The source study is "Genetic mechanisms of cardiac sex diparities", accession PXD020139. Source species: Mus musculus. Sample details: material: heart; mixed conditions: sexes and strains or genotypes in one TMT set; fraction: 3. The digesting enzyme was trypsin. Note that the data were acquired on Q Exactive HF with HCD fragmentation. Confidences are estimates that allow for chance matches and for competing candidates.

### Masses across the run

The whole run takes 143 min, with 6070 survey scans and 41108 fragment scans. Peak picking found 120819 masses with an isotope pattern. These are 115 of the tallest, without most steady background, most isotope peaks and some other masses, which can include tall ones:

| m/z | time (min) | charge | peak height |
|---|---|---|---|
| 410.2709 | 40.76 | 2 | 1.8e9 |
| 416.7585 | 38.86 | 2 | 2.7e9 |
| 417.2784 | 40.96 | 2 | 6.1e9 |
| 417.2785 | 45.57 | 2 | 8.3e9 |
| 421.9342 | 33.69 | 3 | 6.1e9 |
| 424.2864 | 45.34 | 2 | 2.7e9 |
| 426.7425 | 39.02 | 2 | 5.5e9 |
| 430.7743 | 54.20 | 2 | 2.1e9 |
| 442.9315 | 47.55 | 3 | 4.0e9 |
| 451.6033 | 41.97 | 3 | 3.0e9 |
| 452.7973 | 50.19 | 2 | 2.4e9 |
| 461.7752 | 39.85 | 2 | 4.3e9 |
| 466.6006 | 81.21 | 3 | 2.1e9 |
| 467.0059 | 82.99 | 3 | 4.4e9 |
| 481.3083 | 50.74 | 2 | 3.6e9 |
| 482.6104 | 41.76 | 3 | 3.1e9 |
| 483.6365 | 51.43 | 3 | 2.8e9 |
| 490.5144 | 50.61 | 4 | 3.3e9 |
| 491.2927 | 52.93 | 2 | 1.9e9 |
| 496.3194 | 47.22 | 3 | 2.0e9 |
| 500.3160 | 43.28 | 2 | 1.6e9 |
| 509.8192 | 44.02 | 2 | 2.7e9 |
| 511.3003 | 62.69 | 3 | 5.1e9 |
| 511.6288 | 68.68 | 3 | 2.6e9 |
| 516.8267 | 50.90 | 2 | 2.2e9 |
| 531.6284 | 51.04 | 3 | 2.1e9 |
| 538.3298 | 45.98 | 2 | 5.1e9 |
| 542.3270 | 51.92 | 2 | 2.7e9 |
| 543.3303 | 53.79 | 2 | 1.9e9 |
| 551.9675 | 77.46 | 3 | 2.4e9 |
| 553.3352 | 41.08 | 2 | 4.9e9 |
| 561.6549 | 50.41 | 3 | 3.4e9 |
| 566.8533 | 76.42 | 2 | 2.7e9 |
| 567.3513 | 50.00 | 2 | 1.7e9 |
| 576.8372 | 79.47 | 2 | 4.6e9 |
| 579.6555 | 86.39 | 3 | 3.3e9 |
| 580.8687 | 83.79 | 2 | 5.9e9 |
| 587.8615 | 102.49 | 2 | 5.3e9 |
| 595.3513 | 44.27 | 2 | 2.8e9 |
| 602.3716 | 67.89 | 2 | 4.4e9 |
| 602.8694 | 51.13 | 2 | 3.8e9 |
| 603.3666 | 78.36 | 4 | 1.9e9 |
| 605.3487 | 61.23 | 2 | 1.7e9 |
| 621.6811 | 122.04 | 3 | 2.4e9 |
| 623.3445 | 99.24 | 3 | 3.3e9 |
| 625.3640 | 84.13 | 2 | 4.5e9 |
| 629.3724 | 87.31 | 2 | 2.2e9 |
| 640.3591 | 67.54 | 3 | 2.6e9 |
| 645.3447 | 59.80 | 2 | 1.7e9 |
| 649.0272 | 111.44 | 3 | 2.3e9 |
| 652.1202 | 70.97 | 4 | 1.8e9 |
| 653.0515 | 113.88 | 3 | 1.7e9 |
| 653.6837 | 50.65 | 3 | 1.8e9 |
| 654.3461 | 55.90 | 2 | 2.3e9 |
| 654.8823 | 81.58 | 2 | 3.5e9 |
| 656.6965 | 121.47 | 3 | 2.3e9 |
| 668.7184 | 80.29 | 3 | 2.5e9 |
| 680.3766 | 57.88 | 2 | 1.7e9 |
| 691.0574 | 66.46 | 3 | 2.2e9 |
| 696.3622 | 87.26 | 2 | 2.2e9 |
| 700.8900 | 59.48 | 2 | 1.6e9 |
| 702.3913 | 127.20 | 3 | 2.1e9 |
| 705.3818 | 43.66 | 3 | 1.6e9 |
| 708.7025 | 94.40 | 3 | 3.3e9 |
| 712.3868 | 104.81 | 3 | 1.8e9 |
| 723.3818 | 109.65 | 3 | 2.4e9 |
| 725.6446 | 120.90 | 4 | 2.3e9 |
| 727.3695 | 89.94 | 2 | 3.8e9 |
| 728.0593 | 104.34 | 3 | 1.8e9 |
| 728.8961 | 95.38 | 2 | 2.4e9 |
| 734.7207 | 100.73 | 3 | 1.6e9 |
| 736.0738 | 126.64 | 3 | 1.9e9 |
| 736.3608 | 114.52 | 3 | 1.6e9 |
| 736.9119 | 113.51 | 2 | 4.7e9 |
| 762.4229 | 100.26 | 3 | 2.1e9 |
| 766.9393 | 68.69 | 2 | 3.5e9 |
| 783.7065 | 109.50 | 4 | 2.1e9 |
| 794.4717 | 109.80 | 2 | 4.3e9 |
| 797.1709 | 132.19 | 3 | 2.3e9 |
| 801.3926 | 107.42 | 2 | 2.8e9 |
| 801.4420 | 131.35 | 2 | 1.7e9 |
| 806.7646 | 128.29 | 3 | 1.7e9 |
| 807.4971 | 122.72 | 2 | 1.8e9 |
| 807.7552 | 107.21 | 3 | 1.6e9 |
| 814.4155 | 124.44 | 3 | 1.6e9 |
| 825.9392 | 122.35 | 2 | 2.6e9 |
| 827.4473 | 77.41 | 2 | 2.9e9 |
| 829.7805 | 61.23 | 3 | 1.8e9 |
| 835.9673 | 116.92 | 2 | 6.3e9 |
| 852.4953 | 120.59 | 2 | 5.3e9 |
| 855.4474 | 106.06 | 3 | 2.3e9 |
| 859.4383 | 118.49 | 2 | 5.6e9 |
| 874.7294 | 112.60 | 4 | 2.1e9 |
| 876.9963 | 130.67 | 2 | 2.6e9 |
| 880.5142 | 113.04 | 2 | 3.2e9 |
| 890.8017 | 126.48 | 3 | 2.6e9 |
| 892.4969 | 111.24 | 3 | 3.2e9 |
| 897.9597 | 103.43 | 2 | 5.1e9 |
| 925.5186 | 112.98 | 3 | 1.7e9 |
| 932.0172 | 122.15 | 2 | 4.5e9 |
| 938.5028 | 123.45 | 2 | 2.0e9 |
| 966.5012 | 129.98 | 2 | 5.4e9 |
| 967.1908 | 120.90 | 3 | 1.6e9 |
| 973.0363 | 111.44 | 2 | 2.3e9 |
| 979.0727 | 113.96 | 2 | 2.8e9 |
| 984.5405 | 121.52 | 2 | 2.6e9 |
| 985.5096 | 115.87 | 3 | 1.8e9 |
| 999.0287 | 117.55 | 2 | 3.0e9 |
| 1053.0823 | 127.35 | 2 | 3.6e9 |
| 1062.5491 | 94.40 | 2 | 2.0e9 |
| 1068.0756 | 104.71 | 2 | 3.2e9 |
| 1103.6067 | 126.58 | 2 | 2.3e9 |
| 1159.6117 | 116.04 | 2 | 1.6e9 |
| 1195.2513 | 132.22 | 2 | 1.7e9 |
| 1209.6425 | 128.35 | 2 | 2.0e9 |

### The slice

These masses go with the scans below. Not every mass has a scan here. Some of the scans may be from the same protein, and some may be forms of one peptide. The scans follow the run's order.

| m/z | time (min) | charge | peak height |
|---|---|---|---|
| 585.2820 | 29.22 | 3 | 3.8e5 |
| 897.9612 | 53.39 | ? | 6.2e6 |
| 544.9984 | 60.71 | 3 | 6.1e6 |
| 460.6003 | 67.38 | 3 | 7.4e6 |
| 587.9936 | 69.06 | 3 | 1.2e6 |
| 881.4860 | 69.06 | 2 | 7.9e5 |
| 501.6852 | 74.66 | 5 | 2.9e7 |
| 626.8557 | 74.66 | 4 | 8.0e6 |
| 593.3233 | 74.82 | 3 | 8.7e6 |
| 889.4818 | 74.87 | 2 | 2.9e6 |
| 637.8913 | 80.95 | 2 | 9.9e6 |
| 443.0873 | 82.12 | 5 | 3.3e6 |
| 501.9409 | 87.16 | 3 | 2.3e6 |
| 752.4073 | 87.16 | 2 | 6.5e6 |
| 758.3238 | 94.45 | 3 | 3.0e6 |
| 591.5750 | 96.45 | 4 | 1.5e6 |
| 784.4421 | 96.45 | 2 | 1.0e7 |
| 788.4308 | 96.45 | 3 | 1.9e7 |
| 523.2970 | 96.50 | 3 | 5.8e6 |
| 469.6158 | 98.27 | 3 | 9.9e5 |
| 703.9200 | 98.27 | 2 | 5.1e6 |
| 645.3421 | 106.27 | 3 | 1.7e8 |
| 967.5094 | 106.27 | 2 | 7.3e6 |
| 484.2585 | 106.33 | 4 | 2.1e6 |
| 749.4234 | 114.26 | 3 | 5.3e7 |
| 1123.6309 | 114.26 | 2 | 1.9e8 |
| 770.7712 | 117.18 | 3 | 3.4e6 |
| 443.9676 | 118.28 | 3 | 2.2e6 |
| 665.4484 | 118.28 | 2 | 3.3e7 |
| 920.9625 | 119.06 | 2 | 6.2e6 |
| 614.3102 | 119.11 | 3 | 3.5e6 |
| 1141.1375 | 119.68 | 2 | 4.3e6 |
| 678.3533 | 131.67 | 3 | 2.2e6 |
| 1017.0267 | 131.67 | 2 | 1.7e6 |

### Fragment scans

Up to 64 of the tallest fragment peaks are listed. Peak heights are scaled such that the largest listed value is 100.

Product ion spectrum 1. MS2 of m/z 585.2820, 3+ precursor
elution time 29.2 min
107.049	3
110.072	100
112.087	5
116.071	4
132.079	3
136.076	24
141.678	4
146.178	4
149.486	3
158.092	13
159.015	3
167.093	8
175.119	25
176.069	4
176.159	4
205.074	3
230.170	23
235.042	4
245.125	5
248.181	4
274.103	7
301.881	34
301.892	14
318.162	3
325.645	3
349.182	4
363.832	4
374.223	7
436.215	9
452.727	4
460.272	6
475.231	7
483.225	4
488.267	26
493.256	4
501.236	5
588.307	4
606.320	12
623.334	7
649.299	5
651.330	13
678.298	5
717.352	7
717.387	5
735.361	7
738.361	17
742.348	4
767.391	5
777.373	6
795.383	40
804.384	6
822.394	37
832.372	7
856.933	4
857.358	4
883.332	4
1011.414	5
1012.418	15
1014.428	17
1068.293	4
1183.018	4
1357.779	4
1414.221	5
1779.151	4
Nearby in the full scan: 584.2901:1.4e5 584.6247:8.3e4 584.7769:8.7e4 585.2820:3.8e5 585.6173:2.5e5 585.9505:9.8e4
First choice: (tmt)-SGNYSGHSEGISSSR
ID confidence: 99%
Source protein: Rho GTPase-activating protein 21 (Arhgap21, Q6DFV3)
Ion assignments:
| m/z | ion |
|---|---|
| 175.12 | y1 |
| 349.18 | y3 |
| 436.22 | y4 |
| 606.32 | y6 |
| 735.36 | y7 |
| 822.39 | y8 |
| 374.22 | b2 |
| 488.27 | b3 |
| 651.33 | b4 |
| 738.36 | b5 |
| 795.38 | b6 |
| 158.09 | y1-NH3 |
| 245.13 | y2-NH3 |
| 588.31 | y6-H2O |
| 717.35 | y7-H2O |
| 804.38 | y8-H2O |
| 777.37 | b6-H2O |
| 501.24 | b8-H2O++ |
| 460.27 | a3 |
| 623.33 | a4 |
| 767.39 | a6 |
| 274.10 | internal SEG |
| 110.07 | Imm-H |
| 112.09 | Imm-R-NH3 |
| 136.08 | Imm-Y |
| 230.17 | cleaved tag |

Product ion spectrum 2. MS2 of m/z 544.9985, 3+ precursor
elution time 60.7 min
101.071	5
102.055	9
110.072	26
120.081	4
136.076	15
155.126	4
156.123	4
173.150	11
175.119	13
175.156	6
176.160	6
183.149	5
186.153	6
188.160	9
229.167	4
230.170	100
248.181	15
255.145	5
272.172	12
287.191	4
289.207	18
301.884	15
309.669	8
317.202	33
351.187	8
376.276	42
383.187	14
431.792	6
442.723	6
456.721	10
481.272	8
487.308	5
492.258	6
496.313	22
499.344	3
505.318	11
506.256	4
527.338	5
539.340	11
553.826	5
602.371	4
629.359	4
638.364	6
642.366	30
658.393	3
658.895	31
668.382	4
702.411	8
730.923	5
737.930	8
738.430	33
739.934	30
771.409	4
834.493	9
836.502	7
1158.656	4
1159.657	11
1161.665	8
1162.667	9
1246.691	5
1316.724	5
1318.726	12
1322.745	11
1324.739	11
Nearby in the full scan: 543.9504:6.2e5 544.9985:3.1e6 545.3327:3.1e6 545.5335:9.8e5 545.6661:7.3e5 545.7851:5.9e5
First choice: (tmt)-SPLDEK(tmt)EK(tmt)
ID confidence: 99%
Source protein: Podocalyxin (Podxl, Q9R0M4)
Ion assignments:
| m/z | ion |
|---|---|
| 376.28 | y1 |
| 505.32 | y2 |
| 431.79 | y3++ |
| 496.31 | y4++ |
| 553.83 | y5++ |
| 658.90 | y7++ |
| 317.20 | b1 |
| 527.34 | b3 |
| 642.37 | b4 |
| 771.41 | b5 |
| 629.36 | b7++ |
| 487.31 | y2-H2O |
| 289.21 | a1 |
| 499.34 | a3 |
| 102.06 | Imm-E |
| 230.17 | cleaved tag |

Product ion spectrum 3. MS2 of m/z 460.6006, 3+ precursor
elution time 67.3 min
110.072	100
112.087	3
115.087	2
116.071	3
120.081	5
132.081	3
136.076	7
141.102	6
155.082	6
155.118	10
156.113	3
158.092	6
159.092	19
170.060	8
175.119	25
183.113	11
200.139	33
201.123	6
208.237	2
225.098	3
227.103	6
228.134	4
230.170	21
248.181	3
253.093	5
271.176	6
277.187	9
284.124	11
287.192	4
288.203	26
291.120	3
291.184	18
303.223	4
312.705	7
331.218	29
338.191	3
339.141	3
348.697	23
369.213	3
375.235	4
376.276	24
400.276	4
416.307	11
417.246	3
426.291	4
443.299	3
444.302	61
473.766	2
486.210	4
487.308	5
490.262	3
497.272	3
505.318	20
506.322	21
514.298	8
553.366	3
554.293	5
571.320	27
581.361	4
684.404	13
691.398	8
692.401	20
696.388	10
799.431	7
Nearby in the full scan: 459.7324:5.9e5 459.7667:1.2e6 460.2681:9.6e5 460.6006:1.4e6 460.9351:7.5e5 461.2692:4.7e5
First choice: (tmt)-TLHDIGPEIR
ID confidence: 99%
Source protein: Voltage-dependent L-type calcium channel subunit alpha-1C (Cacna1c, Q01815) (or a close relative)
Ion assignments:
| m/z | ion |
|---|---|
| 175.12 | y1 |
| 288.20 | y2 |
| 417.25 | y3 |
| 514.30 | y4 |
| 571.32 | y5 |
| 684.40 | y6 |
| 799.43 | y7 |
| 331.22 | b1 |
| 444.30 | b2 |
| 581.36 | b3 |
| 291.18 | b3++ |
| 696.39 | b4 |
| 348.70 | b4++ |
| 158.09 | y1-NH3 |
| 271.18 | y2-NH3 |
| 497.27 | y4-NH3 |
| 554.29 | y5-NH3 |
| 426.29 | b2-H2O |
| 303.22 | a1 |
| 416.31 | a2 |
| 553.37 | a3 |
| 155.08 | internal GP |
| 225.10 | internal HD-CO |
| 227.10 | internal PE |
| 253.09 | internal HD |
| 284.12 | internal GPE |
| 110.07 | Imm-H |
| 112.09 | Imm-R-NH3 |
| 230.17 | cleaved tag |

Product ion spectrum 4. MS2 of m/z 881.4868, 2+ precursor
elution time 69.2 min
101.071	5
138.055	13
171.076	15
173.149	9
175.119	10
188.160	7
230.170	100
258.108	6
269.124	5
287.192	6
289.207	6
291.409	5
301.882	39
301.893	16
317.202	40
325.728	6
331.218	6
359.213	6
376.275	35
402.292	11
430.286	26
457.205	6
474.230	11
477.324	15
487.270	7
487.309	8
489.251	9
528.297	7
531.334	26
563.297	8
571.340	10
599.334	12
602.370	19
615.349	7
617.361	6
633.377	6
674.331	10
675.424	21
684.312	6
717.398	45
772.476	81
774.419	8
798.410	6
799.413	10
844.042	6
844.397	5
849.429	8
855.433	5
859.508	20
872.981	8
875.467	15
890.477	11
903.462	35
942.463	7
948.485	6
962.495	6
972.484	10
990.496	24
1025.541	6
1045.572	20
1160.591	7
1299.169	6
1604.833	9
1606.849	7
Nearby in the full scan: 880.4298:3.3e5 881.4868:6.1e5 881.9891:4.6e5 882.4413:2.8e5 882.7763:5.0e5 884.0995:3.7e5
First choice: (tmt)-SITADGESPPTTK(tmt)
ID confidence: 99%
Source protein: Voltage-dependent L-type calcium channel subunit alpha-1C (Cacna1c, Q01815)
Ion assignments:
| m/z | ion |
|---|---|
| 376.28 | y1 |
| 477.32 | y2 |
| 675.42 | y4 |
| 772.48 | y5 |
| 859.51 | y6 |
| 1045.57 | y8 |
| 1160.59 | y9 |
| 317.20 | b1 |
| 430.29 | b2 |
| 531.33 | b3 |
| 602.37 | b4 |
| 717.40 | b5 |
| 774.42 | b6 |
| 903.46 | b7 |
| 990.50 | b8 |
| 972.48 | b8-H2O |
| 289.21 | a1 |
| 402.29 | a2 |
| 875.47 | a7 |
| 962.50 | a8 |
| 230.17 | cleaved tag |

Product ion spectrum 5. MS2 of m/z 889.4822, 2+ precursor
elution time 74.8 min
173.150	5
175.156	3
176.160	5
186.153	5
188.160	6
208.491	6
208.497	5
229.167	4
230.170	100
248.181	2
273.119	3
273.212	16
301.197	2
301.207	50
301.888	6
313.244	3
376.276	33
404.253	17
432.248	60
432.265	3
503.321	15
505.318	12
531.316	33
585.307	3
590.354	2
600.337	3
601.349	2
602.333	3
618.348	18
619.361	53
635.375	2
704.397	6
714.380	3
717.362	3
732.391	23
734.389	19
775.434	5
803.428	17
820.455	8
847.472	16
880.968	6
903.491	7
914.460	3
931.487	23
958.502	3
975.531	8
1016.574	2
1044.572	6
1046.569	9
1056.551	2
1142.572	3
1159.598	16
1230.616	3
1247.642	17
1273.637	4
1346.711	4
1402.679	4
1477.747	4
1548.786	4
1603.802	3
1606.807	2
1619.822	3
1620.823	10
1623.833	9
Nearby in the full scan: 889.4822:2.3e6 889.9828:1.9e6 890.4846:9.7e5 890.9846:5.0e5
First choice: (tmt)-AMVSNAQLDNEK(tmt)
ID confidence: 99%
Source protein: Isoform 2 of Leucine-rich repeat flightless-interacting protein 1 (Lrrfip1, Q3UZ39-2) (or a close relative)
Ion assignments:
| m/z | ion |
|---|---|
| 376.28 | y1 |
| 505.32 | y2 |
| 619.36 | y3 |
| 734.39 | y4 |
| 847.47 | y5 |
| 975.53 | y6 |
| 1046.57 | y7 |
| 1247.64 | y9 |
| 1346.71 | y10 |
| 1477.75 | y11 |
| 301.21 | b1 |
| 432.25 | b2 |
| 531.32 | b3 |
| 618.35 | b4 |
| 732.39 | b5 |
| 803.43 | b6 |
| 931.49 | b7 |
| 1044.57 | b8 |
| 1159.60 | b9 |
| 1273.64 | b10 |
| 1402.68 | b11 |
| 601.35 | y3-H2O |
| 602.33 | y3-NH3 |
| 717.36 | y4-NH3 |
| 958.50 | y6-NH3 |
| 1230.62 | y9-NH3 |
| 600.34 | b4-H2O |
| 714.38 | b5-H2O |
| 914.46 | b7-NH3 |
| 1142.57 | b9-NH3 |
| 273.21 | a1 |
| 404.25 | a2 |
| 503.32 | a3 |
| 590.35 | a4 |
| 704.40 | a5 |
| 775.43 | a6 |
| 903.49 | a7 |
| 1016.57 | a8 |
| 880.97 | prec-NH3++ |
| 273.12 | internal SNA |
| 230.17 | cleaved tag |

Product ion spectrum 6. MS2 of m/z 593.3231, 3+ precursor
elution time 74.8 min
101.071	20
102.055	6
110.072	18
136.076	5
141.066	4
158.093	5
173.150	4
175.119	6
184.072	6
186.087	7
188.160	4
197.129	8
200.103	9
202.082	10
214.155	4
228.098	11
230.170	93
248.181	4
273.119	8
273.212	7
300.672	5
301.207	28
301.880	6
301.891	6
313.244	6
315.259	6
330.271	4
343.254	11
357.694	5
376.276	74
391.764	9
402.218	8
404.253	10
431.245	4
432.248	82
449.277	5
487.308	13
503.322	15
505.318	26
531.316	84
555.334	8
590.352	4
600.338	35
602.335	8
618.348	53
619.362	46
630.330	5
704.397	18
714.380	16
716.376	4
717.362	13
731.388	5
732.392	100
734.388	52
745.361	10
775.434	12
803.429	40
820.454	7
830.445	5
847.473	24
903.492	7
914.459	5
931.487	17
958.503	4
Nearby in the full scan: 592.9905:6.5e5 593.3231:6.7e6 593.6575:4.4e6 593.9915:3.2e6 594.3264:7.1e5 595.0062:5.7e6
The same neutral mass as scan 5, at another charge and at about the same time. Recurring here: scan 5's b5, b6, b7, y1, y2, y3, y4 and y5.
First choice: (tmt)-AMVSNAQLDNEK(tmt)
ID confidence: 99%
Source protein: Isoform 2 of Leucine-rich repeat flightless-interacting protein 1 (Lrrfip1, Q3UZ39-2) (or a close relative)
Ion assignments:
| m/z | ion |
|---|---|
| 376.28 | y1 |
| 505.32 | y2 |
| 619.36 | y3 |
| 734.39 | y4 |
| 847.47 | y5 |
| 301.21 | b1 |
| 432.25 | b2 |
| 531.32 | b3 |
| 618.35 | b4 |
| 732.39 | b5 |
| 803.43 | b6 |
| 931.49 | b7 |
| 487.31 | y2-H2O |
| 602.34 | y3-NH3 |
| 716.38 | y4-H2O |
| 717.36 | y4-NH3 |
| 830.45 | y5-NH3 |
| 958.50 | y6-NH3 |
| 600.34 | b4-H2O |
| 714.38 | b5-H2O |
| 914.46 | b7-NH3 |
| 273.21 | a1 |
| 404.25 | a2 |
| 503.32 | a3 |
| 590.35 | a4 |
| 704.40 | a5 |
| 775.43 | a6 |
| 903.49 | a7 |
| 158.09 | internal NA-CO |
| 184.07 | internal SN-H2O |
| 186.09 | internal NA |
| 200.10 | internal AQ |
| 202.08 | internal SN |
| 273.12 | internal SNA |
| 101.07 | Imm-Q |
| 102.06 | Imm-E |
| 230.17 | cleaved tag |

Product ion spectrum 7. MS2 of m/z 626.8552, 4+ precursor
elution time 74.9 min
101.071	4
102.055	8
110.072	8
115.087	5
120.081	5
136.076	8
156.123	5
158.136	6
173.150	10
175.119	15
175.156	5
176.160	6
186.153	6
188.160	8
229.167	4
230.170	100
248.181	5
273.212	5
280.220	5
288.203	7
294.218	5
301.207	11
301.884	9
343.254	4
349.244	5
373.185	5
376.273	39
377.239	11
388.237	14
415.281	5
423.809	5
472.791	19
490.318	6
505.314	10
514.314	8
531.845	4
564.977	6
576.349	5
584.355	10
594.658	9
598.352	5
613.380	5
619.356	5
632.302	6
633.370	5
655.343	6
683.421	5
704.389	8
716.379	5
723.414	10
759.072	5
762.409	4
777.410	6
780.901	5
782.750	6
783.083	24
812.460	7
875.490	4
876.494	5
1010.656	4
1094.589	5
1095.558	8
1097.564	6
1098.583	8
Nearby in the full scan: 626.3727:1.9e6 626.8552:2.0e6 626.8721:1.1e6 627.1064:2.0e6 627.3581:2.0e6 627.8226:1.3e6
First choice: (tmt)-ASPVVEERPDK(tmt)DFAEK(tmt)
ID confidence: 99%
Source protein: Isoform 2 of Leucine-rich repeat flightless-interacting protein 1 (Lrrfip1, Q3UZ39-2) (or a close relative)
Ion assignments:
| m/z | ion |
|---|---|
| 376.27 | y1 |
| 505.31 | y2 |
| 576.35 | y3 |
| 723.41 | y4 |
| 598.35 | y6++ |
| 704.39 | y8++ |
| 564.98 | y10+++ |
| 301.21 | b1 |
| 388.24 | b2 |
| 584.36 | b4 |
| 683.42 | b5 |
| 812.46 | b6 |
| 655.34 | b10++ |
| 594.66 | b12+++ |
| 273.21 | a1 |
| 102.06 | Imm-E |
| 120.08 | Imm-F |

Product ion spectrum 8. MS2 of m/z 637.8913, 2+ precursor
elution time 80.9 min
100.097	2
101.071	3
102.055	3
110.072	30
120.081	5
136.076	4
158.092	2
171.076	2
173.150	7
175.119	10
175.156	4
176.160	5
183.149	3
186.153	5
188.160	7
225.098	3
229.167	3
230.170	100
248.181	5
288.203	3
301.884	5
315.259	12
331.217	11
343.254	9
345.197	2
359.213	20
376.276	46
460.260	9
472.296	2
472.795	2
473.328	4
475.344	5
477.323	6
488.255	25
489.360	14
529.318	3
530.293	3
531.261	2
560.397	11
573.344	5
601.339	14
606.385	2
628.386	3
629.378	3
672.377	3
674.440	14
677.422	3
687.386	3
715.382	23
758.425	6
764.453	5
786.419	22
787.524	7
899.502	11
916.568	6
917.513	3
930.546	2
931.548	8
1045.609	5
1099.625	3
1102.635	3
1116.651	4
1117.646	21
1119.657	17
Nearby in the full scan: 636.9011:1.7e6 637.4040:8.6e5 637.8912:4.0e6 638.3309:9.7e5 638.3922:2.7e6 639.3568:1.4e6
First choice: (tmt)-EELNALK(tmt)
ID confidence: 90%
Source protein: Isoform 2 of Leucine-rich repeat flightless-interacting protein 1 (Lrrfip1, Q3UZ39-2) (or a close relative)
Ion assignments:
| m/z | ion |
|---|---|
| 376.28 | y1 |
| 489.36 | y2 |
| 560.40 | y3 |
| 674.44 | y4 |
| 787.52 | y5 |
| 916.57 | y6 |
| 359.21 | b1 |
| 488.26 | b2 |
| 601.34 | b3 |
| 715.38 | b4 |
| 786.42 | b5 |
| 899.50 | b6 |
| 331.22 | a1 |
| 460.26 | a2 |
| 573.34 | a3 |
| 687.39 | a4 |
| 758.43 | a5 |
| 629.38 | prec-NH3++ |
| 102.06 | Imm-E |
| 230.17 | cleaved tag |

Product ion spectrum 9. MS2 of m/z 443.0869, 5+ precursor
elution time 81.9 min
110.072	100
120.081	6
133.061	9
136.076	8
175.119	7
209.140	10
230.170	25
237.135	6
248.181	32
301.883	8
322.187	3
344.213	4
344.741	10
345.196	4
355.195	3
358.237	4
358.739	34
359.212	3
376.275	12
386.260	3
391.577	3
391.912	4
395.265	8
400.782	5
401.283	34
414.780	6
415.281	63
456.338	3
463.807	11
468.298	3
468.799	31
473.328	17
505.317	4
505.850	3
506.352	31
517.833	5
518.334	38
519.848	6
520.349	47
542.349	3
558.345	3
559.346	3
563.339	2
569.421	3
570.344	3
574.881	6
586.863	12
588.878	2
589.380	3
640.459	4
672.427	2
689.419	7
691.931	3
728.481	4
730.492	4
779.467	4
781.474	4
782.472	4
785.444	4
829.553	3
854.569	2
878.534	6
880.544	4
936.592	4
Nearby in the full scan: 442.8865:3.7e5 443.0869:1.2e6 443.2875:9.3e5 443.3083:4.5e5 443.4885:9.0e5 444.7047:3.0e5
First choice: unidentified

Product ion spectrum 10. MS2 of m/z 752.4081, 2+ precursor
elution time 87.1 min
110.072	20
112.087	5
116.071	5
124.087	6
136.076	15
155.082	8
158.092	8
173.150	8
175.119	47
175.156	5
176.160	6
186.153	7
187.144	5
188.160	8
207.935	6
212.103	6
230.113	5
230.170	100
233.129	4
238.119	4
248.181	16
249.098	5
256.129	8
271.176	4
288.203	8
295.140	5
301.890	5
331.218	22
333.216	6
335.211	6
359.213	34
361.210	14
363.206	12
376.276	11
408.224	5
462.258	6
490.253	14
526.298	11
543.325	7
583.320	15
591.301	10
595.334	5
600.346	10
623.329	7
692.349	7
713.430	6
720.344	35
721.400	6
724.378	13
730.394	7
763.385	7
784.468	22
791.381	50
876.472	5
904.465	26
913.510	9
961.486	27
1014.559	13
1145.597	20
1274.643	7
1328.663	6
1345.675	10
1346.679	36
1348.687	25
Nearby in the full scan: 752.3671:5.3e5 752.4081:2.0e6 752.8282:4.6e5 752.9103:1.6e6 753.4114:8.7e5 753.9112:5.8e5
First choice: (tmt)-EMTEALGPGTIR
ID confidence: 99%
Source protein: Major vault protein (Mvp, Q9EQK5)
Ion assignments:
| m/z | ion |
|---|---|
| 175.12 | y1 |
| 288.20 | y2 |
| 543.33 | y5 |
| 600.35 | y6 |
| 713.43 | y7 |
| 784.47 | y8 |
| 913.51 | y9 |
| 1014.56 | y10 |
| 1145.60 | y11 |
| 359.21 | b1 |
| 490.25 | b2 |
| 591.30 | b3 |
| 720.34 | b4 |
| 791.38 | b5 |
| 904.47 | b6 |
| 961.49 | b7 |
| 158.09 | y1-NH3 |
| 271.18 | y2-NH3 |
| 526.30 | y5-NH3 |
| 583.32 | y6-NH3 |
| 331.22 | a1 |
| 462.26 | a2 |
| 692.35 | a4 |
| 763.39 | a5 |
| 876.47 | a6 |
| 155.08 | internal GP |
| 212.10 | internal GPG |
| 238.12 | internal PGT-H2O |
| 256.13 | internal PGT |
| 112.09 | Imm-R-NH3 |
| 230.17 | cleaved tag |

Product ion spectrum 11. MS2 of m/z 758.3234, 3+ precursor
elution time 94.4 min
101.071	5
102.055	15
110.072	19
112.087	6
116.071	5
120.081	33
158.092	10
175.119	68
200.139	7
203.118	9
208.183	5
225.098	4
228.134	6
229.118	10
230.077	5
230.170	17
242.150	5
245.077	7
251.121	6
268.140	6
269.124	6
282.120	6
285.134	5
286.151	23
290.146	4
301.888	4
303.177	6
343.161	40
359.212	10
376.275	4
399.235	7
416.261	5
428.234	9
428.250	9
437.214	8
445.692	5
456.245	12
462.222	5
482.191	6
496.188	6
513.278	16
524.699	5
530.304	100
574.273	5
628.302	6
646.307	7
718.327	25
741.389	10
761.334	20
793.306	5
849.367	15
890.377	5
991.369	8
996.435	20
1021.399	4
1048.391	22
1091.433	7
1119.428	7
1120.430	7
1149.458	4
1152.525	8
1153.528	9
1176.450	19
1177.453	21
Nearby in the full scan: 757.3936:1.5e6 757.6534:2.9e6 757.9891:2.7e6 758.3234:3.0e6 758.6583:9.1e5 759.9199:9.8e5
First choice: (tmt)-ECPSDECGAGVFMGSHFDR
ID confidence: 99%
Source protein: Ubiquitin-ribosomal protein eS31 fusion protein (Rps27a, P62983)
Ion assignments:
| m/z | ion |
|---|---|
| 175.12 | y1 |
| 290.15 | y2 |
| 437.21 | y3 |
| 574.27 | y4 |
| 718.33 | y6 |
| 849.37 | y7 |
| 996.44 | y8 |
| 1152.53 | y10 |
| 359.21 | b1 |
| 462.22 | b2 |
| 646.31 | b4 |
| 761.33 | b5 |
| 890.38 | b6 |
| 158.09 | y1-NH3 |
| 628.30 | b4-H2O |
| 228.13 | internal AGV |
| 282.12 | internal GSH |
| 102.06 | Imm-E |
| 110.07 | Imm-H |
| 112.09 | Imm-R-NH3 |
| 120.08 | Imm-F |
| 230.17 | cleaved tag |
| 1153.53 | y10 M+1 |

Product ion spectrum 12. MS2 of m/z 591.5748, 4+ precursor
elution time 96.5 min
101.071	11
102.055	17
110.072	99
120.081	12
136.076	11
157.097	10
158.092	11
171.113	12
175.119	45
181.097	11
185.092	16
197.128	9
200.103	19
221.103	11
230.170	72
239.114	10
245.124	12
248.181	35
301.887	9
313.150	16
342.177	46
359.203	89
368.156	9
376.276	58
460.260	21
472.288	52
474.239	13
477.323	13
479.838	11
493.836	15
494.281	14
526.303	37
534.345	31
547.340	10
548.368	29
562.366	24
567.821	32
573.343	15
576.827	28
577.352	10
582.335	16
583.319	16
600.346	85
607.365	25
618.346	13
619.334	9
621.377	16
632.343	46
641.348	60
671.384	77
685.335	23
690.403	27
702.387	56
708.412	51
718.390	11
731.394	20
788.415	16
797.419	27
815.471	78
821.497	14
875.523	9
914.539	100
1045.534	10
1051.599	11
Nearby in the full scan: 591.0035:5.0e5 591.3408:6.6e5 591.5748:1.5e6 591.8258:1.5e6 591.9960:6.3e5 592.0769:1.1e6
First choice: (tmt)-ETIELVHTEPTNVAQLPSR
ID confidence: 99%
Source protein: Twinfilin-2 (Twf2, Q9Z0P5)
Ion assignments:
| m/z | ion |
|---|---|
| 175.12 | y1 |
| 359.20 | y3 |
| 472.29 | y4 |
| 600.35 | y5 |
| 671.38 | y6 |
| 460.26 | b2 |
| 573.34 | b3 |
| 702.39 | b4 |
| 815.47 | b5 |
| 914.54 | b6 |
| 1051.60 | b7 |
| 526.30 | b7++ |
| 576.83 | b8++ |
| 641.35 | b9++ |
| 797.42 | b12++ |
| 158.09 | y1-NH3 |
| 245.12 | y2-NH3 |
| 342.18 | y3-NH3 |
| 582.34 | y5-H2O |
| 583.32 | y5-NH3 |
| 567.82 | b8-H2O++ |
| 632.34 | b9-H2O++ |
| 731.39 | b11-H2O++ |
| 788.42 | b12-H2O++ |
| 157.10 | internal PS-CO |
| 171.11 | internal VA |
| 185.09 | internal PS |
| 200.10 | internal AQ |
| 221.10 | internal HT-H2O |
| 239.11 | internal HT |
| 313.15 | internal PTN |
| 368.16 | internal HTE |
| 101.07 | Imm-Q |
| 102.06 | Imm-E |
| 110.07 | Imm-H |
| 230.17 | cleaved tag |

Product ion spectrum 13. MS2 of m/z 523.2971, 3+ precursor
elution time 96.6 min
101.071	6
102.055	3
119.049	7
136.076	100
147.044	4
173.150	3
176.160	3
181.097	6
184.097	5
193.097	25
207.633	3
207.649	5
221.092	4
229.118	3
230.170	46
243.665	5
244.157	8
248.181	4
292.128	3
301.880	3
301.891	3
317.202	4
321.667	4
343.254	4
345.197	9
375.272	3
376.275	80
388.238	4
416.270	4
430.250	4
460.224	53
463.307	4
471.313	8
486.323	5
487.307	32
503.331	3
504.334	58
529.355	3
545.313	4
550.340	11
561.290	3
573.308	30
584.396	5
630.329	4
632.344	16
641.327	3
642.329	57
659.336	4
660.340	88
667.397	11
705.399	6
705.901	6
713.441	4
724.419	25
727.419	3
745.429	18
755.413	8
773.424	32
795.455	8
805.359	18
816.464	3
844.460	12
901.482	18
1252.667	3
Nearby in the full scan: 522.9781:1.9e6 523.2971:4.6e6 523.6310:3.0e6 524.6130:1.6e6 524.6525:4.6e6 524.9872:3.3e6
First choice: (tmt)-DDLSLAGYQK(tmt)
ID confidence: 99%
Source protein: Twinfilin-2 (Twf2, Q9Z0P5)
Ion assignments:
| m/z | ion |
|---|---|
| 376.28 | y1 |
| 504.33 | y2 |
| 667.40 | y3 |
| 724.42 | y4 |
| 795.46 | y5 |
| 345.20 | b1 |
| 460.22 | b2 |
| 573.31 | b3 |
| 660.34 | b4 |
| 773.42 | b5 |
| 844.46 | b6 |
| 901.48 | b7 |
| 486.32 | y2-H2O |
| 487.31 | y2-NH3 |
| 244.16 | y2-NH3++ |
| 642.33 | b4-H2O |
| 755.41 | b5-H2O |
| 317.20 | a1 |
| 545.31 | a3 |
| 632.34 | a4 |
| 745.43 | a5 |
| 816.46 | a6 |
| 193.10 | internal GY-CO |
| 221.09 | internal GY |
| 229.12 | internal DL |
| 292.13 | internal YQ |
| 101.07 | Imm-Q |
| 136.08 | Imm-Y |
| 230.17 | cleaved tag |

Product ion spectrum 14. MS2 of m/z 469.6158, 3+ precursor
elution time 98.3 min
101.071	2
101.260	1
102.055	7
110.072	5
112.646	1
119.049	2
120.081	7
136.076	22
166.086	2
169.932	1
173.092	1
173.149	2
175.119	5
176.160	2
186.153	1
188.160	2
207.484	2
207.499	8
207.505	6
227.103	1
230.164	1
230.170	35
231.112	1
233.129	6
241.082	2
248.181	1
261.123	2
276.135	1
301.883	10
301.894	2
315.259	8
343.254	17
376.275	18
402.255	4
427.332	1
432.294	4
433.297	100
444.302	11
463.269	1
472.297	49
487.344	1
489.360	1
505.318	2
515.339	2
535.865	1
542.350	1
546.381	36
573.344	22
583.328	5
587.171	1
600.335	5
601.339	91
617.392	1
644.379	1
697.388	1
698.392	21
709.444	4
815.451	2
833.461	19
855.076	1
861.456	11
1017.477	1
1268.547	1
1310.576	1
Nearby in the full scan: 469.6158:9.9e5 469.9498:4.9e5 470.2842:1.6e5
First choice: (tmt)-LEEPYLGK(tmt)
ID confidence: 99%
Source protein: Complement C3 (C3, P01027)
Ion assignments:
| m/z | ion |
|---|---|
| 376.28 | y1 |
| 433.30 | y2 |
| 546.38 | y3 |
| 709.44 | y4 |
| 343.25 | b1 |
| 472.30 | b2 |
| 601.34 | b3 |
| 698.39 | b4 |
| 861.46 | b5 |
| 583.33 | b3-H2O |
| 315.26 | a1 |
| 444.30 | a2 |
| 573.34 | a3 |
| 833.46 | a5 |
| 227.10 | internal EP |
| 233.13 | internal PY-CO |
| 261.12 | internal PY |
| 102.06 | Imm-E |
| 136.08 | Imm-Y |
| 230.17 | cleaved tag |

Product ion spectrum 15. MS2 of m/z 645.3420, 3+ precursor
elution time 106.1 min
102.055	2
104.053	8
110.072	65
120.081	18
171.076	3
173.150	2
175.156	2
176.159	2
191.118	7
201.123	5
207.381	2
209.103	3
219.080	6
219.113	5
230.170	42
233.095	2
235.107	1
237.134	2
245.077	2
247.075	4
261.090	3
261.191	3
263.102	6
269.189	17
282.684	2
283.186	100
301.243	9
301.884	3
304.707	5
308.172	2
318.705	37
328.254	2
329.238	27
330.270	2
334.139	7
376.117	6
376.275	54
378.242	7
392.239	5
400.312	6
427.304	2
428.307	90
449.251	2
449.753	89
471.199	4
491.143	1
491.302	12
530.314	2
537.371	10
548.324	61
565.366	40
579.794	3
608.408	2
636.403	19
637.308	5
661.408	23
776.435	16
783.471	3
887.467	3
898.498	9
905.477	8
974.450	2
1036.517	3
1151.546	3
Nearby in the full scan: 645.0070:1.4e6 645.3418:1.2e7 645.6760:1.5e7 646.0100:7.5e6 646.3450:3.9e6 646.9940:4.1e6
First choice: (tmt)-VVHAFDMEDLGDK(tmt)
ID confidence: 99%
Source protein: CDGSH iron-sulfur domain-containing protein 1 (Cisd1, Q91WS0)
Ion assignments:
| m/z | ion |
|---|---|
| 376.28 | y1 |
| 491.30 | y2 |
| 548.32 | y3 |
| 661.41 | y4 |
| 776.44 | y5 |
| 905.48 | y6 |
| 1036.52 | y7 |
| 1151.55 | y8 |
| 329.24 | b1 |
| 428.31 | b2 |
| 565.37 | b3 |
| 283.19 | b3++ |
| 636.40 | b4 |
| 318.71 | b4++ |
| 783.47 | b5 |
| 392.24 | b5++ |
| 898.50 | b6 |
| 449.75 | b6++ |
| 579.79 | b8++ |
| 637.31 | b9++ |
| 530.31 | y3-H2O |
| 887.47 | y6-H2O |
| 301.24 | a1 |
| 400.31 | a2 |
| 537.37 | a3 |
| 608.41 | a4 |
| 191.12 | internal AF-CO |
| 209.10 | internal HA |
| 219.08 | internal DM-CO |
| 219.11 | internal AF |
| 233.10 | internal ME-CO |
| 235.11 | internal FD-CO |
| 237.13 | internal VH |
| 245.08 | internal ED |
| 247.08 | internal DM |
| 261.09 | internal ME |
| 263.10 | internal FD |
| 308.17 | internal VHA |
| 334.14 | internal AFD |
| 376.12 | internal DME |
| 471.20 | internal HAFD |
| 491.14 | internal DMED |
| 102.06 | Imm-E |
| 104.05 | Imm-M |
| 110.07 | Imm-H |
| 120.08 | Imm-F |
| 230.17 | cleaved tag |

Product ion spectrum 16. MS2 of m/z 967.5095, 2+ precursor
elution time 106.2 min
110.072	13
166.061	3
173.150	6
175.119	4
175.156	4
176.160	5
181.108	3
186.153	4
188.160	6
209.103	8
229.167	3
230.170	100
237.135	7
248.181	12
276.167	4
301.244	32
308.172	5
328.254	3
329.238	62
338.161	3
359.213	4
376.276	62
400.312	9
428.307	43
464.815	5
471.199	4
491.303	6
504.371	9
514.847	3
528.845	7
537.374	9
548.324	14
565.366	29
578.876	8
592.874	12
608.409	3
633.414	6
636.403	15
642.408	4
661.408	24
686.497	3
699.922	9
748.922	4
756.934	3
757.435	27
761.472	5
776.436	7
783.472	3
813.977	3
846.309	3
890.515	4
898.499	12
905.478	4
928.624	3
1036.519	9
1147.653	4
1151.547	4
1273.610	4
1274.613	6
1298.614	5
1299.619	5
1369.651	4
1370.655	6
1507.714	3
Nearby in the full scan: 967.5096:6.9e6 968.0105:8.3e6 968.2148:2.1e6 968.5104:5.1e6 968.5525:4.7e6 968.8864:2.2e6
The same neutral mass as scan 15, at another charge and at about the same time. The peaks in common include scan 15's y1, y2, y3, y4, y5, y6, y7 and y8.
First choice: (tmt)-VVHAFDMEDLGDK(tmt)
ID confidence: 99%
Source protein: CDGSH iron-sulfur domain-containing protein 1 (Cisd1, Q91WS0)
Ion assignments:
| m/z | ion |
|---|---|
| 376.28 | y1 |
| 491.30 | y2 |
| 548.32 | y3 |
| 661.41 | y4 |
| 776.44 | y5 |
| 905.48 | y6 |
| 1036.52 | y7 |
| 1151.55 | y8 |
| 1298.61 | y9 |
| 1369.65 | y10 |
| 329.24 | b1 |
| 428.31 | b2 |
| 565.37 | b3 |
| 636.40 | b4 |
| 783.47 | b5 |
| 898.50 | b6 |
| 1273.61 | b9 |
| 301.24 | a1 |
| 400.31 | a2 |
| 537.37 | a3 |
| 608.41 | a4 |
| 181.11 | internal HA-CO |
| 209.10 | internal HA |
| 237.14 | internal VH |
| 308.17 | internal VHA |
| 471.20 | internal HAFD |
| 110.07 | Imm-H |
| 230.17 | cleaved tag |
| 1274.61 | b9 M+1 |
| 1299.62 | y9 M+1 |
| 1370.66 | y10 M+1 |

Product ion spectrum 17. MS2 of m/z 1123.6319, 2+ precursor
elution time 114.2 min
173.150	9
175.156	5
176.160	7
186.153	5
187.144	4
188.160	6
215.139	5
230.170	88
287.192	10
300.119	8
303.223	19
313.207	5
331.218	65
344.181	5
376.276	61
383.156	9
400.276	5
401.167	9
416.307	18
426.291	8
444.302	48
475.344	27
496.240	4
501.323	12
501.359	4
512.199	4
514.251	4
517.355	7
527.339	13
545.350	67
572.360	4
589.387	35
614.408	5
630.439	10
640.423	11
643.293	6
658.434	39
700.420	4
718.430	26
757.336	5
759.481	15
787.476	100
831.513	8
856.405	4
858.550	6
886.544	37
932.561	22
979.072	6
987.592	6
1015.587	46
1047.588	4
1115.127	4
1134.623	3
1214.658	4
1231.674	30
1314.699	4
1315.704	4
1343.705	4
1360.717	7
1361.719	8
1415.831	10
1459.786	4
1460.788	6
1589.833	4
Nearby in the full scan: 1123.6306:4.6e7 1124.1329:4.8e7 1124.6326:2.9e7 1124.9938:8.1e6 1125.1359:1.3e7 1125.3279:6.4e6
First choice: (tmt)-TITLEVEPSDTIENVK(tmt)
ID confidence: 99%
Source protein: Ubiquitin-ribosomal protein eS31 fusion protein (Rps27a, P62983) (or a close relative)
Ion assignments:
| m/z | ion |
|---|---|
| 376.28 | y1 |
| 475.34 | y2 |
| 589.39 | y3 |
| 718.43 | y4 |
| 831.51 | y5 |
| 932.56 | y6 |
| 1047.59 | y7 |
| 1134.62 | y8 |
| 1231.67 | y9 |
| 1360.72 | y10 |
| 1459.79 | y11 |
| 331.22 | b1 |
| 444.30 | b2 |
| 545.35 | b3 |
| 658.43 | b4 |
| 787.48 | b5 |
| 886.54 | b6 |
| 1015.59 | b7 |
| 1314.70 | b10 |
| 572.36 | y3-NH3 |
| 700.42 | y4-H2O |
| 426.29 | b2-H2O |
| 527.34 | b3-H2O |
| 640.42 | b4-H2O |
| 303.22 | a1 |
| 416.31 | a2 |
| 517.36 | a3 |
| 630.44 | a4 |
| 759.48 | a5 |
| 858.55 | a6 |
| 987.59 | a7 |
| 1115.13 | prec-NH3++ |
| 187.14 | internal IT-CO |
| 215.14 | internal IT |
| 300.12 | internal PSD |
| 344.18 | internal TLE |
| 401.17 | internal PSDT |
| 514.25 | internal PSDTI |
| 643.29 | internal PSDTIE |
| 230.17 | cleaved tag |
| 1315.70 | b10 M+1 |
| 1361.72 | y10 M+1 |
| 1460.79 | y11 M+1 |

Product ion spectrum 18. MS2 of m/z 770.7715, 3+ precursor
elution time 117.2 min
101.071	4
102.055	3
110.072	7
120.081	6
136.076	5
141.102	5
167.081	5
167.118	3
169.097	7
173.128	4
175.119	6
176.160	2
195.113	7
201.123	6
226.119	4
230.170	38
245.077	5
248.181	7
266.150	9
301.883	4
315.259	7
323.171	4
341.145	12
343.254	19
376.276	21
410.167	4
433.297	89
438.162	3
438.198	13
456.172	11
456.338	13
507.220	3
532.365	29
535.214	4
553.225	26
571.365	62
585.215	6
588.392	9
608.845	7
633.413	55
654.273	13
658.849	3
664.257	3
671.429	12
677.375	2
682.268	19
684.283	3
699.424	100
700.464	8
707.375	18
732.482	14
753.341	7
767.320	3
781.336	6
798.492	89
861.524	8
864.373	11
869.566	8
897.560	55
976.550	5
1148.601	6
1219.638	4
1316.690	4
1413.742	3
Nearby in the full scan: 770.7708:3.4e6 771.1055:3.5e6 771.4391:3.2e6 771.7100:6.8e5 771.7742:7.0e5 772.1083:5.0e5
First choice: (tmt)-LLDQVVPPAGDDEVTVGK(tmt)
ID confidence: 99%
Source protein: Voltage-dependent L-type calcium channel subunit alpha-1C (Cacna1c, Q01815) (or a close relative)
Ion assignments:
| m/z | ion |
|---|---|
| 376.28 | y1 |
| 433.30 | y2 |
| 532.37 | y3 |
| 633.41 | y4 |
| 732.48 | y5 |
| 861.52 | y6 |
| 976.55 | y7 |
| 1148.60 | y9 |
| 1219.64 | y10 |
| 1316.69 | y11 |
| 658.85 | y11++ |
| 1413.74 | y12 |
| 707.38 | y12++ |
| 343.25 | b1 |
| 456.34 | b2 |
| 571.37 | b3 |
| 699.42 | b4 |
| 798.49 | b5 |
| 897.56 | b6 |
| 315.26 | a1 |
| 671.43 | a4 |
| 869.57 | a6 |
| 141.10 | internal PA-CO |
| 167.12 | internal PP-CO |
| 169.10 | internal PA |
| 173.13 | internal VT-CO |
| 195.11 | internal PP |
| 201.12 | internal VT |
| 226.12 | internal PAG |
| 245.08 | internal DE |
| 266.15 | internal PPA |
| 323.17 | internal PPAG |
| 341.15 | internal PAGD |
| 438.20 | internal PPAGD |
| 456.17 | internal PAGDD |
| 553.23 | internal PPAGDD |
| 585.22 | internal PAGDDE |
| 101.07 | Imm-Q |
| 102.06 | Imm-E |
| 230.17 | cleaved tag |

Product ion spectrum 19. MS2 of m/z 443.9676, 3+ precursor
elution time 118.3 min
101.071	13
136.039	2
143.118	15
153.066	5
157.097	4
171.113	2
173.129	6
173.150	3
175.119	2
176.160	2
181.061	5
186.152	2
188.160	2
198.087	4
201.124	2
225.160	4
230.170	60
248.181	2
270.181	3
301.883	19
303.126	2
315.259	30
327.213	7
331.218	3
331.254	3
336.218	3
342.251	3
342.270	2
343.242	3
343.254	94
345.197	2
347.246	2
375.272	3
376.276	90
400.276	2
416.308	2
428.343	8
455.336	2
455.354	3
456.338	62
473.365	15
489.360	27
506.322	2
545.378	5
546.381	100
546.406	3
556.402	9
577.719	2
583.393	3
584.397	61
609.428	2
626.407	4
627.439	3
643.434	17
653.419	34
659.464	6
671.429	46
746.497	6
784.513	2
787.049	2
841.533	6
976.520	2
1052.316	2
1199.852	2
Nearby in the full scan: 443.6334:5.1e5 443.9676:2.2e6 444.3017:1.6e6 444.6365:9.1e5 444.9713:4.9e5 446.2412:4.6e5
First choice: (tmt)-LLQSLGLK(tmt)
ID confidence: 99%
Source protein: Major vault protein (Mvp, Q9EQK5)
Ion assignments:
| m/z | ion |
|---|---|
| 376.28 | y1 |
| 489.36 | y2 |
| 546.38 | y3 |
| 659.46 | y4 |
| 746.50 | y5 |
| 343.25 | b1 |
| 456.34 | b2 |
| 584.40 | b3 |
| 671.43 | b4 |
| 784.51 | b5 |
| 841.53 | b6 |
| 653.42 | b4-H2O |
| 315.26 | a1 |
| 428.34 | a2 |
| 556.40 | a3 |
| 643.43 | a4 |
| 143.12 | internal LG-CO |
| 171.11 | internal LG |
| 173.13 | internal SL-CO |
| 201.12 | internal SL |
| 101.07 | Imm-Q |
| 230.17 | cleaved tag |

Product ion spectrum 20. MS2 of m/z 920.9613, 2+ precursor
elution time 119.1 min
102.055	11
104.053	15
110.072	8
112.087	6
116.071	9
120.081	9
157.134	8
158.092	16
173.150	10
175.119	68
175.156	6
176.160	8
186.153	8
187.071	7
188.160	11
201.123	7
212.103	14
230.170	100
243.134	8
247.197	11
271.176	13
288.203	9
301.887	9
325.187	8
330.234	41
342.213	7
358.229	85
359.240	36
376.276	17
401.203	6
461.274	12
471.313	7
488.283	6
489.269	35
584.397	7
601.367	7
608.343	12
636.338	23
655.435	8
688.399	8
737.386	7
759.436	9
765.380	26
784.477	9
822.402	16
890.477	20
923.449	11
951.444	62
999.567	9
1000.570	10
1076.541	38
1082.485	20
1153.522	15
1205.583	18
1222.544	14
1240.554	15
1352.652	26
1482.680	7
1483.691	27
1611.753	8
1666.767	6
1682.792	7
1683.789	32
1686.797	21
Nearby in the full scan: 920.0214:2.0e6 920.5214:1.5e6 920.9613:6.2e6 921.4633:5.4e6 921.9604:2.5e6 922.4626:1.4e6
First choice: (tmt)-QMFEGEMASLEALR
ID confidence: 99%
Source protein: Fructosamine-3-kinase (Fn3k, Q9ER35)
Ion assignments:
| m/z | ion |
|---|---|
| 175.12 | y1 |
| 288.20 | y2 |
| 359.24 | y3 |
| 488.28 | y4 |
| 601.37 | y5 |
| 688.40 | y6 |
| 759.44 | y7 |
| 890.48 | y8 |
| 1076.54 | y10 |
| 1205.58 | y11 |
| 1352.65 | y12 |
| 1483.69 | y13 |
| 358.23 | b1 |
| 489.27 | b2 |
| 636.34 | b3 |
| 765.38 | b4 |
| 822.40 | b5 |
| 951.44 | b6 |
| 1082.49 | b7 |
| 1153.52 | b8 |
| 1240.55 | b9 |
| 1482.68 | b11 |
| 158.09 | y1-NH3 |
| 271.18 | y2-NH3 |
| 342.21 | y3-NH3 |
| 1222.54 | b9-H2O |
| 330.23 | a1 |
| 461.27 | a2 |
| 608.34 | a3 |
| 737.39 | a4 |
| 923.45 | a6 |
| 187.07 | internal EG |
| 201.12 | internal SL |
| 243.13 | internal LE |
| 401.20 | internal ASLE |
| 102.06 | Imm-E |
| 104.05 | Imm-M |
| 112.09 | Imm-R-NH3 |
| 120.08 | Imm-F |
| 230.17 | cleaved tag |

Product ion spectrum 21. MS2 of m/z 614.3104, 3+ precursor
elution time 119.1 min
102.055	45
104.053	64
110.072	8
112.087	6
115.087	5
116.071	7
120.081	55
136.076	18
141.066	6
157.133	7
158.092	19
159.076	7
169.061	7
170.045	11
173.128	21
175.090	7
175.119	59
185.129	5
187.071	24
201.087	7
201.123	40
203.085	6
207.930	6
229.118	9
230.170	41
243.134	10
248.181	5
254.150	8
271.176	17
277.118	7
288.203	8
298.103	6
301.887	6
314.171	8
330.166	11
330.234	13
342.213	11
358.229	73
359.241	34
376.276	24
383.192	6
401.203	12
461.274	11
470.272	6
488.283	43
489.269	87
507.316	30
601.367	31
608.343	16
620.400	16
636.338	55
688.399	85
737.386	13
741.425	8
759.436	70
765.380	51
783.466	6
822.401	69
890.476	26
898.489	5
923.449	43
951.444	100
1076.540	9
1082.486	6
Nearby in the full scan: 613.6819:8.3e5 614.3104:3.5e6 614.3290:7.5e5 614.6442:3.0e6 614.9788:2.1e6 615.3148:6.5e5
The same neutral mass as scan 20, in a different charge state and at about the same time. Recurring here: scan 20's y2, y3, y4, y5, y6, y7, y8 and y10.
First choice: (tmt)-QMFEGEMASLEALR
ID confidence: 99%
Source protein: Fructosamine-3-kinase (Fn3k, Q9ER35)
Ion assignments:
| m/z | ion |
|---|---|
| 175.12 | y1 |
| 288.20 | y2 |
| 359.24 | y3 |
| 488.28 | y4 |
| 601.37 | y5 |
| 688.40 | y6 |
| 759.44 | y7 |
| 890.48 | y8 |
| 1076.54 | y10 |
| 358.23 | b1 |
| 489.27 | b2 |
| 636.34 | b3 |
| 765.38 | b4 |
| 822.40 | b5 |
| 951.44 | b6 |
| 1082.49 | b7 |
| 158.09 | y1-NH3 |
| 271.18 | y2-NH3 |
| 342.21 | y3-NH3 |
| 470.27 | y4-H2O |
| 741.43 | y7-H2O |
| 330.23 | a1 |
| 461.27 | a2 |
| 608.34 | a3 |
| 737.39 | a4 |
| 923.45 | a6 |
| 141.07 | internal AS-H2O |
| 157.13 | internal AL-CO |
| 159.08 | internal AS |
| 169.06 | internal EG-H2O |
| 173.13 | internal SL-CO |
| 175.09 | internal MA-CO |
| 185.13 | internal AL |
| 187.07 | internal EG |
| 201.09 | internal EA |
| 201.12 | internal SL |
| 203.09 | internal MA |
| 243.13 | internal LE |
| 277.12 | internal FE |
| 314.17 | internal LEA |
| 330.17 | internal SLE |
| 401.20 | internal ASLE |
| 102.06 | Imm-E |
| 104.05 | Imm-M |
| 112.09 | Imm-R-NH3 |
| 120.08 | Imm-F |
| 230.17 | cleaved tag |

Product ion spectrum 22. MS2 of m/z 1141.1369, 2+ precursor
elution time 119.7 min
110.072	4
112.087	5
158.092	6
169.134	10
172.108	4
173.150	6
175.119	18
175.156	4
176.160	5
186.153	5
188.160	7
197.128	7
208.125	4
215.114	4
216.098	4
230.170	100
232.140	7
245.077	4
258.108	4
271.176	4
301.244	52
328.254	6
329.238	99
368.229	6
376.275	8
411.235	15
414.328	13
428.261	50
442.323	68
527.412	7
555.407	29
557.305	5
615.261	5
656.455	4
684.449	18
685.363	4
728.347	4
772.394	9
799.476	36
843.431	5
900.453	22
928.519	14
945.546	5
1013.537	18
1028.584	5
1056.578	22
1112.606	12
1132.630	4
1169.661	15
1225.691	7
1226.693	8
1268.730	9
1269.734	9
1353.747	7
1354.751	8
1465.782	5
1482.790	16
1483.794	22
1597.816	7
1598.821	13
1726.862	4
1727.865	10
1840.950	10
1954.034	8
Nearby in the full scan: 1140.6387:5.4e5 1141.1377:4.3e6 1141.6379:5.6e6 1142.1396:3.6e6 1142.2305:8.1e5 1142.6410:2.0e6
First choice: (tmt)-VIIEDEQLVLGASQEPVGR
ID confidence: 99%
Source protein: Twinfilin-2 (Twf2, Q9Z0P5)
Ion assignments:
| m/z | ion |
|---|---|
| 175.12 | y1 |
| 232.14 | y2 |
| 428.26 | y4 |
| 557.31 | y5 |
| 685.36 | y6 |
| 772.39 | y7 |
| 843.43 | y8 |
| 900.45 | y9 |
| 1013.54 | y10 |
| 1112.61 | y11 |
| 1225.69 | y12 |
| 1353.75 | y13 |
| 1482.79 | y14 |
| 1597.82 | y15 |
| 1726.86 | y16 |
| 329.24 | b1 |
| 442.32 | b2 |
| 555.41 | b3 |
| 684.45 | b4 |
| 799.48 | b5 |
| 928.52 | b6 |
| 1056.58 | b7 |
| 1169.66 | b8 |
| 1268.73 | b9 |
| 158.09 | y1-NH3 |
| 215.11 | y2-NH3 |
| 411.24 | y4-NH3 |
| 301.24 | a1 |
| 414.33 | a2 |
| 527.41 | a3 |
| 656.46 | a4 |
| 1028.58 | a7 |
| 1132.63 | prec-NH3++ |
| 169.13 | internal PV-CO |
| 197.13 | internal PV |
| 216.10 | internal SQ |
| 245.08 | internal ED |
| 258.11 | internal EQ |
| 112.09 | Imm-R-NH3 |
| 230.17 | cleaved tag |
| 1226.69 | y12 M+1 |
| 1269.73 | b9 M+1 |
| 1354.75 | y13 M+1 |
| 1483.79 | y14 M+1 |

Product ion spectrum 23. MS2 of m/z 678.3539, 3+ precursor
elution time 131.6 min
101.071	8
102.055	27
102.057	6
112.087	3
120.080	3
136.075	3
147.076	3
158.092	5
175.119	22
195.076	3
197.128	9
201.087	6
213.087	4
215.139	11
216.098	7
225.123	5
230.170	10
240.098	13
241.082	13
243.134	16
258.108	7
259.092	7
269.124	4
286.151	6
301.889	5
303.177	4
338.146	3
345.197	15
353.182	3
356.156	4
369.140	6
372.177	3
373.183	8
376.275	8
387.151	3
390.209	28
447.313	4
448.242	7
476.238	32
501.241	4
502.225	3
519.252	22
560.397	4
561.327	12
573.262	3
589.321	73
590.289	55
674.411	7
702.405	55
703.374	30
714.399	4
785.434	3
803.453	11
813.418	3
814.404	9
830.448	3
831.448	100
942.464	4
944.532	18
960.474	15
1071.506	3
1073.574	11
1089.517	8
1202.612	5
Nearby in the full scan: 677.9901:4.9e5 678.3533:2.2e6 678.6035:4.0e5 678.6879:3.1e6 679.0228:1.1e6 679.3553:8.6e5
First choice: (tmt)-DMLLELEEQLAESQR
ID confidence: 99%
Source protein: Isoform 2 of Leucine-rich repeat flightless-interacting protein 1 (Lrrfip1, Q3UZ39-2) (or a close relative)
Ion assignments:
| m/z | ion |
|---|---|
| 175.12 | y1 |
| 303.18 | y2 |
| 390.21 | y3 |
| 519.25 | y4 |
| 590.29 | y5 |
| 703.37 | y6 |
| 960.47 | y8 |
| 1089.52 | y9 |
| 345.20 | b1 |
| 476.24 | b2 |
| 589.32 | b3 |
| 702.41 | b4 |
| 831.45 | b5 |
| 944.53 | b6 |
| 1073.57 | b7 |
| 1202.61 | b8 |
| 158.09 | y1-NH3 |
| 286.15 | y2-NH3 |
| 373.18 | y3-NH3 |
| 501.24 | y4-H2O |
| 502.23 | y4-NH3 |
| 573.26 | y5-NH3 |
| 813.42 | y7-H2O |
| 814.40 | y7-NH3 |
| 942.46 | y8-H2O |
| 1071.51 | y9-H2O |
| 448.24 | a2 |
| 561.33 | a3 |
| 674.41 | a4 |
| 803.45 | a5 |
| 201.09 | internal AE |
| 215.14 | internal LE-CO |
| 216.10 | internal SQ |
| 225.12 | internal LE-H2O |
| 240.10 | internal EQ-H2O |
| 241.08 | internal EE-H2O |
| 243.13 | internal LE |
| 258.11 | internal EQ |
| 259.09 | internal EE |
| 369.14 | internal EEQ-H2O |
| 372.18 | internal ELE |
| 387.15 | internal EEQ |
| 101.07 | Imm-Q |
| 102.06 | Imm-E |
| 112.09 | Imm-R-NH3 |
| 230.17 | cleaved tag |

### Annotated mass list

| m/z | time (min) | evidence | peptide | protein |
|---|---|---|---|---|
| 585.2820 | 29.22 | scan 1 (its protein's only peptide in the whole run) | (tmt)-SGNYSGHSEGISSSR | Arhgap21 (rests on one peptide) |
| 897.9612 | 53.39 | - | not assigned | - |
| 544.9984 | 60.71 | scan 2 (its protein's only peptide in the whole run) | (tmt)-SPLDEK(tmt)EK(tmt) | Podxl (rests on one peptide) |
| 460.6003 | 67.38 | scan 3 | (tmt)-TLHDIGPEIR | Cacna1c (or a close relative) |
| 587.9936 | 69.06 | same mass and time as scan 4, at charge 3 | (tmt)-SITADGESPPTTK(tmt) | Cacna1c |
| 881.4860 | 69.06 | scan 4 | (tmt)-SITADGESPPTTK(tmt) | Cacna1c |
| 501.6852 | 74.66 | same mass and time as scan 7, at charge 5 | (tmt)-ASPVVEERPDK(tmt)DFAEK(tmt) | Lrrfip1 (or a close relative) |
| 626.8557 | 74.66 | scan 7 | (tmt)-ASPVVEERPDK(tmt)DFAEK(tmt) | Lrrfip1 (or a close relative) |
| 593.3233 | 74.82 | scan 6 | (tmt)-AMVSNAQLDNEK(tmt) | Lrrfip1 (or a close relative) |
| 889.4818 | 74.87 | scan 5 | (tmt)-AMVSNAQLDNEK(tmt) | Lrrfip1 (or a close relative) |
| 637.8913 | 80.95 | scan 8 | (tmt)-EELNALK(tmt) | Lrrfip1 (or a close relative) |
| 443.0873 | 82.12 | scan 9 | not assigned | - |
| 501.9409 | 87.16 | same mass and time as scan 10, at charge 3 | (tmt)-EMTEALGPGTIR | Mvp |
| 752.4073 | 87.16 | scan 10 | (tmt)-EMTEALGPGTIR | Mvp |
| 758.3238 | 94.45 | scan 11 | (tmt)-ECPSDECGAGVFMGSHFDR | Rps27a |
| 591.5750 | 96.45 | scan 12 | (tmt)-ETIELVHTEPTNVAQLPSR | Twf2 |
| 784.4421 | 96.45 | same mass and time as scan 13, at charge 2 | (tmt)-DDLSLAGYQK(tmt) | Twf2 |
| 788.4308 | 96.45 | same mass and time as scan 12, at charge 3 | (tmt)-ETIELVHTEPTNVAQLPSR | Twf2 |
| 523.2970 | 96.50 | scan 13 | (tmt)-DDLSLAGYQK(tmt) | Twf2 |
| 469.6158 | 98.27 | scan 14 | (tmt)-LEEPYLGK(tmt) | C3 |
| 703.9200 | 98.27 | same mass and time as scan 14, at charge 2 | (tmt)-LEEPYLGK(tmt) | C3 |
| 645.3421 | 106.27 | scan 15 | (tmt)-VVHAFDMEDLGDK(tmt) | Cisd1 |
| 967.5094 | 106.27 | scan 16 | (tmt)-VVHAFDMEDLGDK(tmt) | Cisd1 |
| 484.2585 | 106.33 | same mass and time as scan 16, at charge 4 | (tmt)-VVHAFDMEDLGDK(tmt) | Cisd1 |
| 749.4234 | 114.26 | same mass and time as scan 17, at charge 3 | (tmt)-TITLEVEPSDTIENVK(tmt) | Rps27a (or a close relative) |
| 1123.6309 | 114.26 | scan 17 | (tmt)-TITLEVEPSDTIENVK(tmt) | Rps27a (or a close relative) |
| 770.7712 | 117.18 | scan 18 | (tmt)-LLDQVVPPAGDDEVTVGK(tmt) | Cacna1c (or a close relative) |
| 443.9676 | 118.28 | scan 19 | (tmt)-LLQSLGLK(tmt) | Mvp |
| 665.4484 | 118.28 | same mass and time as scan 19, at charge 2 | (tmt)-LLQSLGLK(tmt) | Mvp |
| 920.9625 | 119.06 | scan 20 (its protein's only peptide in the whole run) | (tmt)-QMFEGEMASLEALR | Fn3k (rests on one peptide) |
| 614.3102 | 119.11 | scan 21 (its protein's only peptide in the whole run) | (tmt)-QMFEGEMASLEALR | Fn3k (rests on one peptide) |
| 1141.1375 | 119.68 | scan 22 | (tmt)-VIIEDEQLVLGASQEPVGR | Twf2 |
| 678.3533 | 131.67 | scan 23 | (tmt)-DMLLELEEQLAESQR | Lrrfip1 (or a close relative) |
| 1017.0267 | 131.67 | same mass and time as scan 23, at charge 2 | (tmt)-DMLLELEEQLAESQR | Lrrfip1 (or a close relative) |

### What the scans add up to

- Scans 3, 4 and 18: 3 peptides of Voltage-dependent L-type calcium channel subunit alpha-1C (Cacna1c, Q01815). These scans cover residues 808-820, 1600-1617 and 1657-1666 of its 2139 residues. 2 of the peptides could also come from a close relative.
- Scans 5, 6, 7, 8 and 23: 4 peptides of Isoform 2 of Leucine-rich repeat flightless-interacting protein 1 (Lrrfip1, Q3UZ39-2). These scans cover residues 196-211, 290-301, 313-327 and 461-467 of its 628 residues. Each could also come from a close relative.
- Scans 10 and 19: 2 peptides of Major vault protein (Mvp, Q9EQK5). These scans cover residues 797-808 and 821-828 of its 861 residues.
- Scans 11 and 17: 2 peptides of Ubiquitin-ribosomal protein eS31 fusion protein (Rps27a, P62983). These scans cover residues 12-27 and 120-138 of its 156 residues. 1 of the peptides could also come from a close relative.
- Scans 12, 13 and 22: 3 peptides of Twinfilin-2 (Twf2, Q9Z0P5). These scans cover residues 30-48, 127-136 and 210-228 of its 349 residues.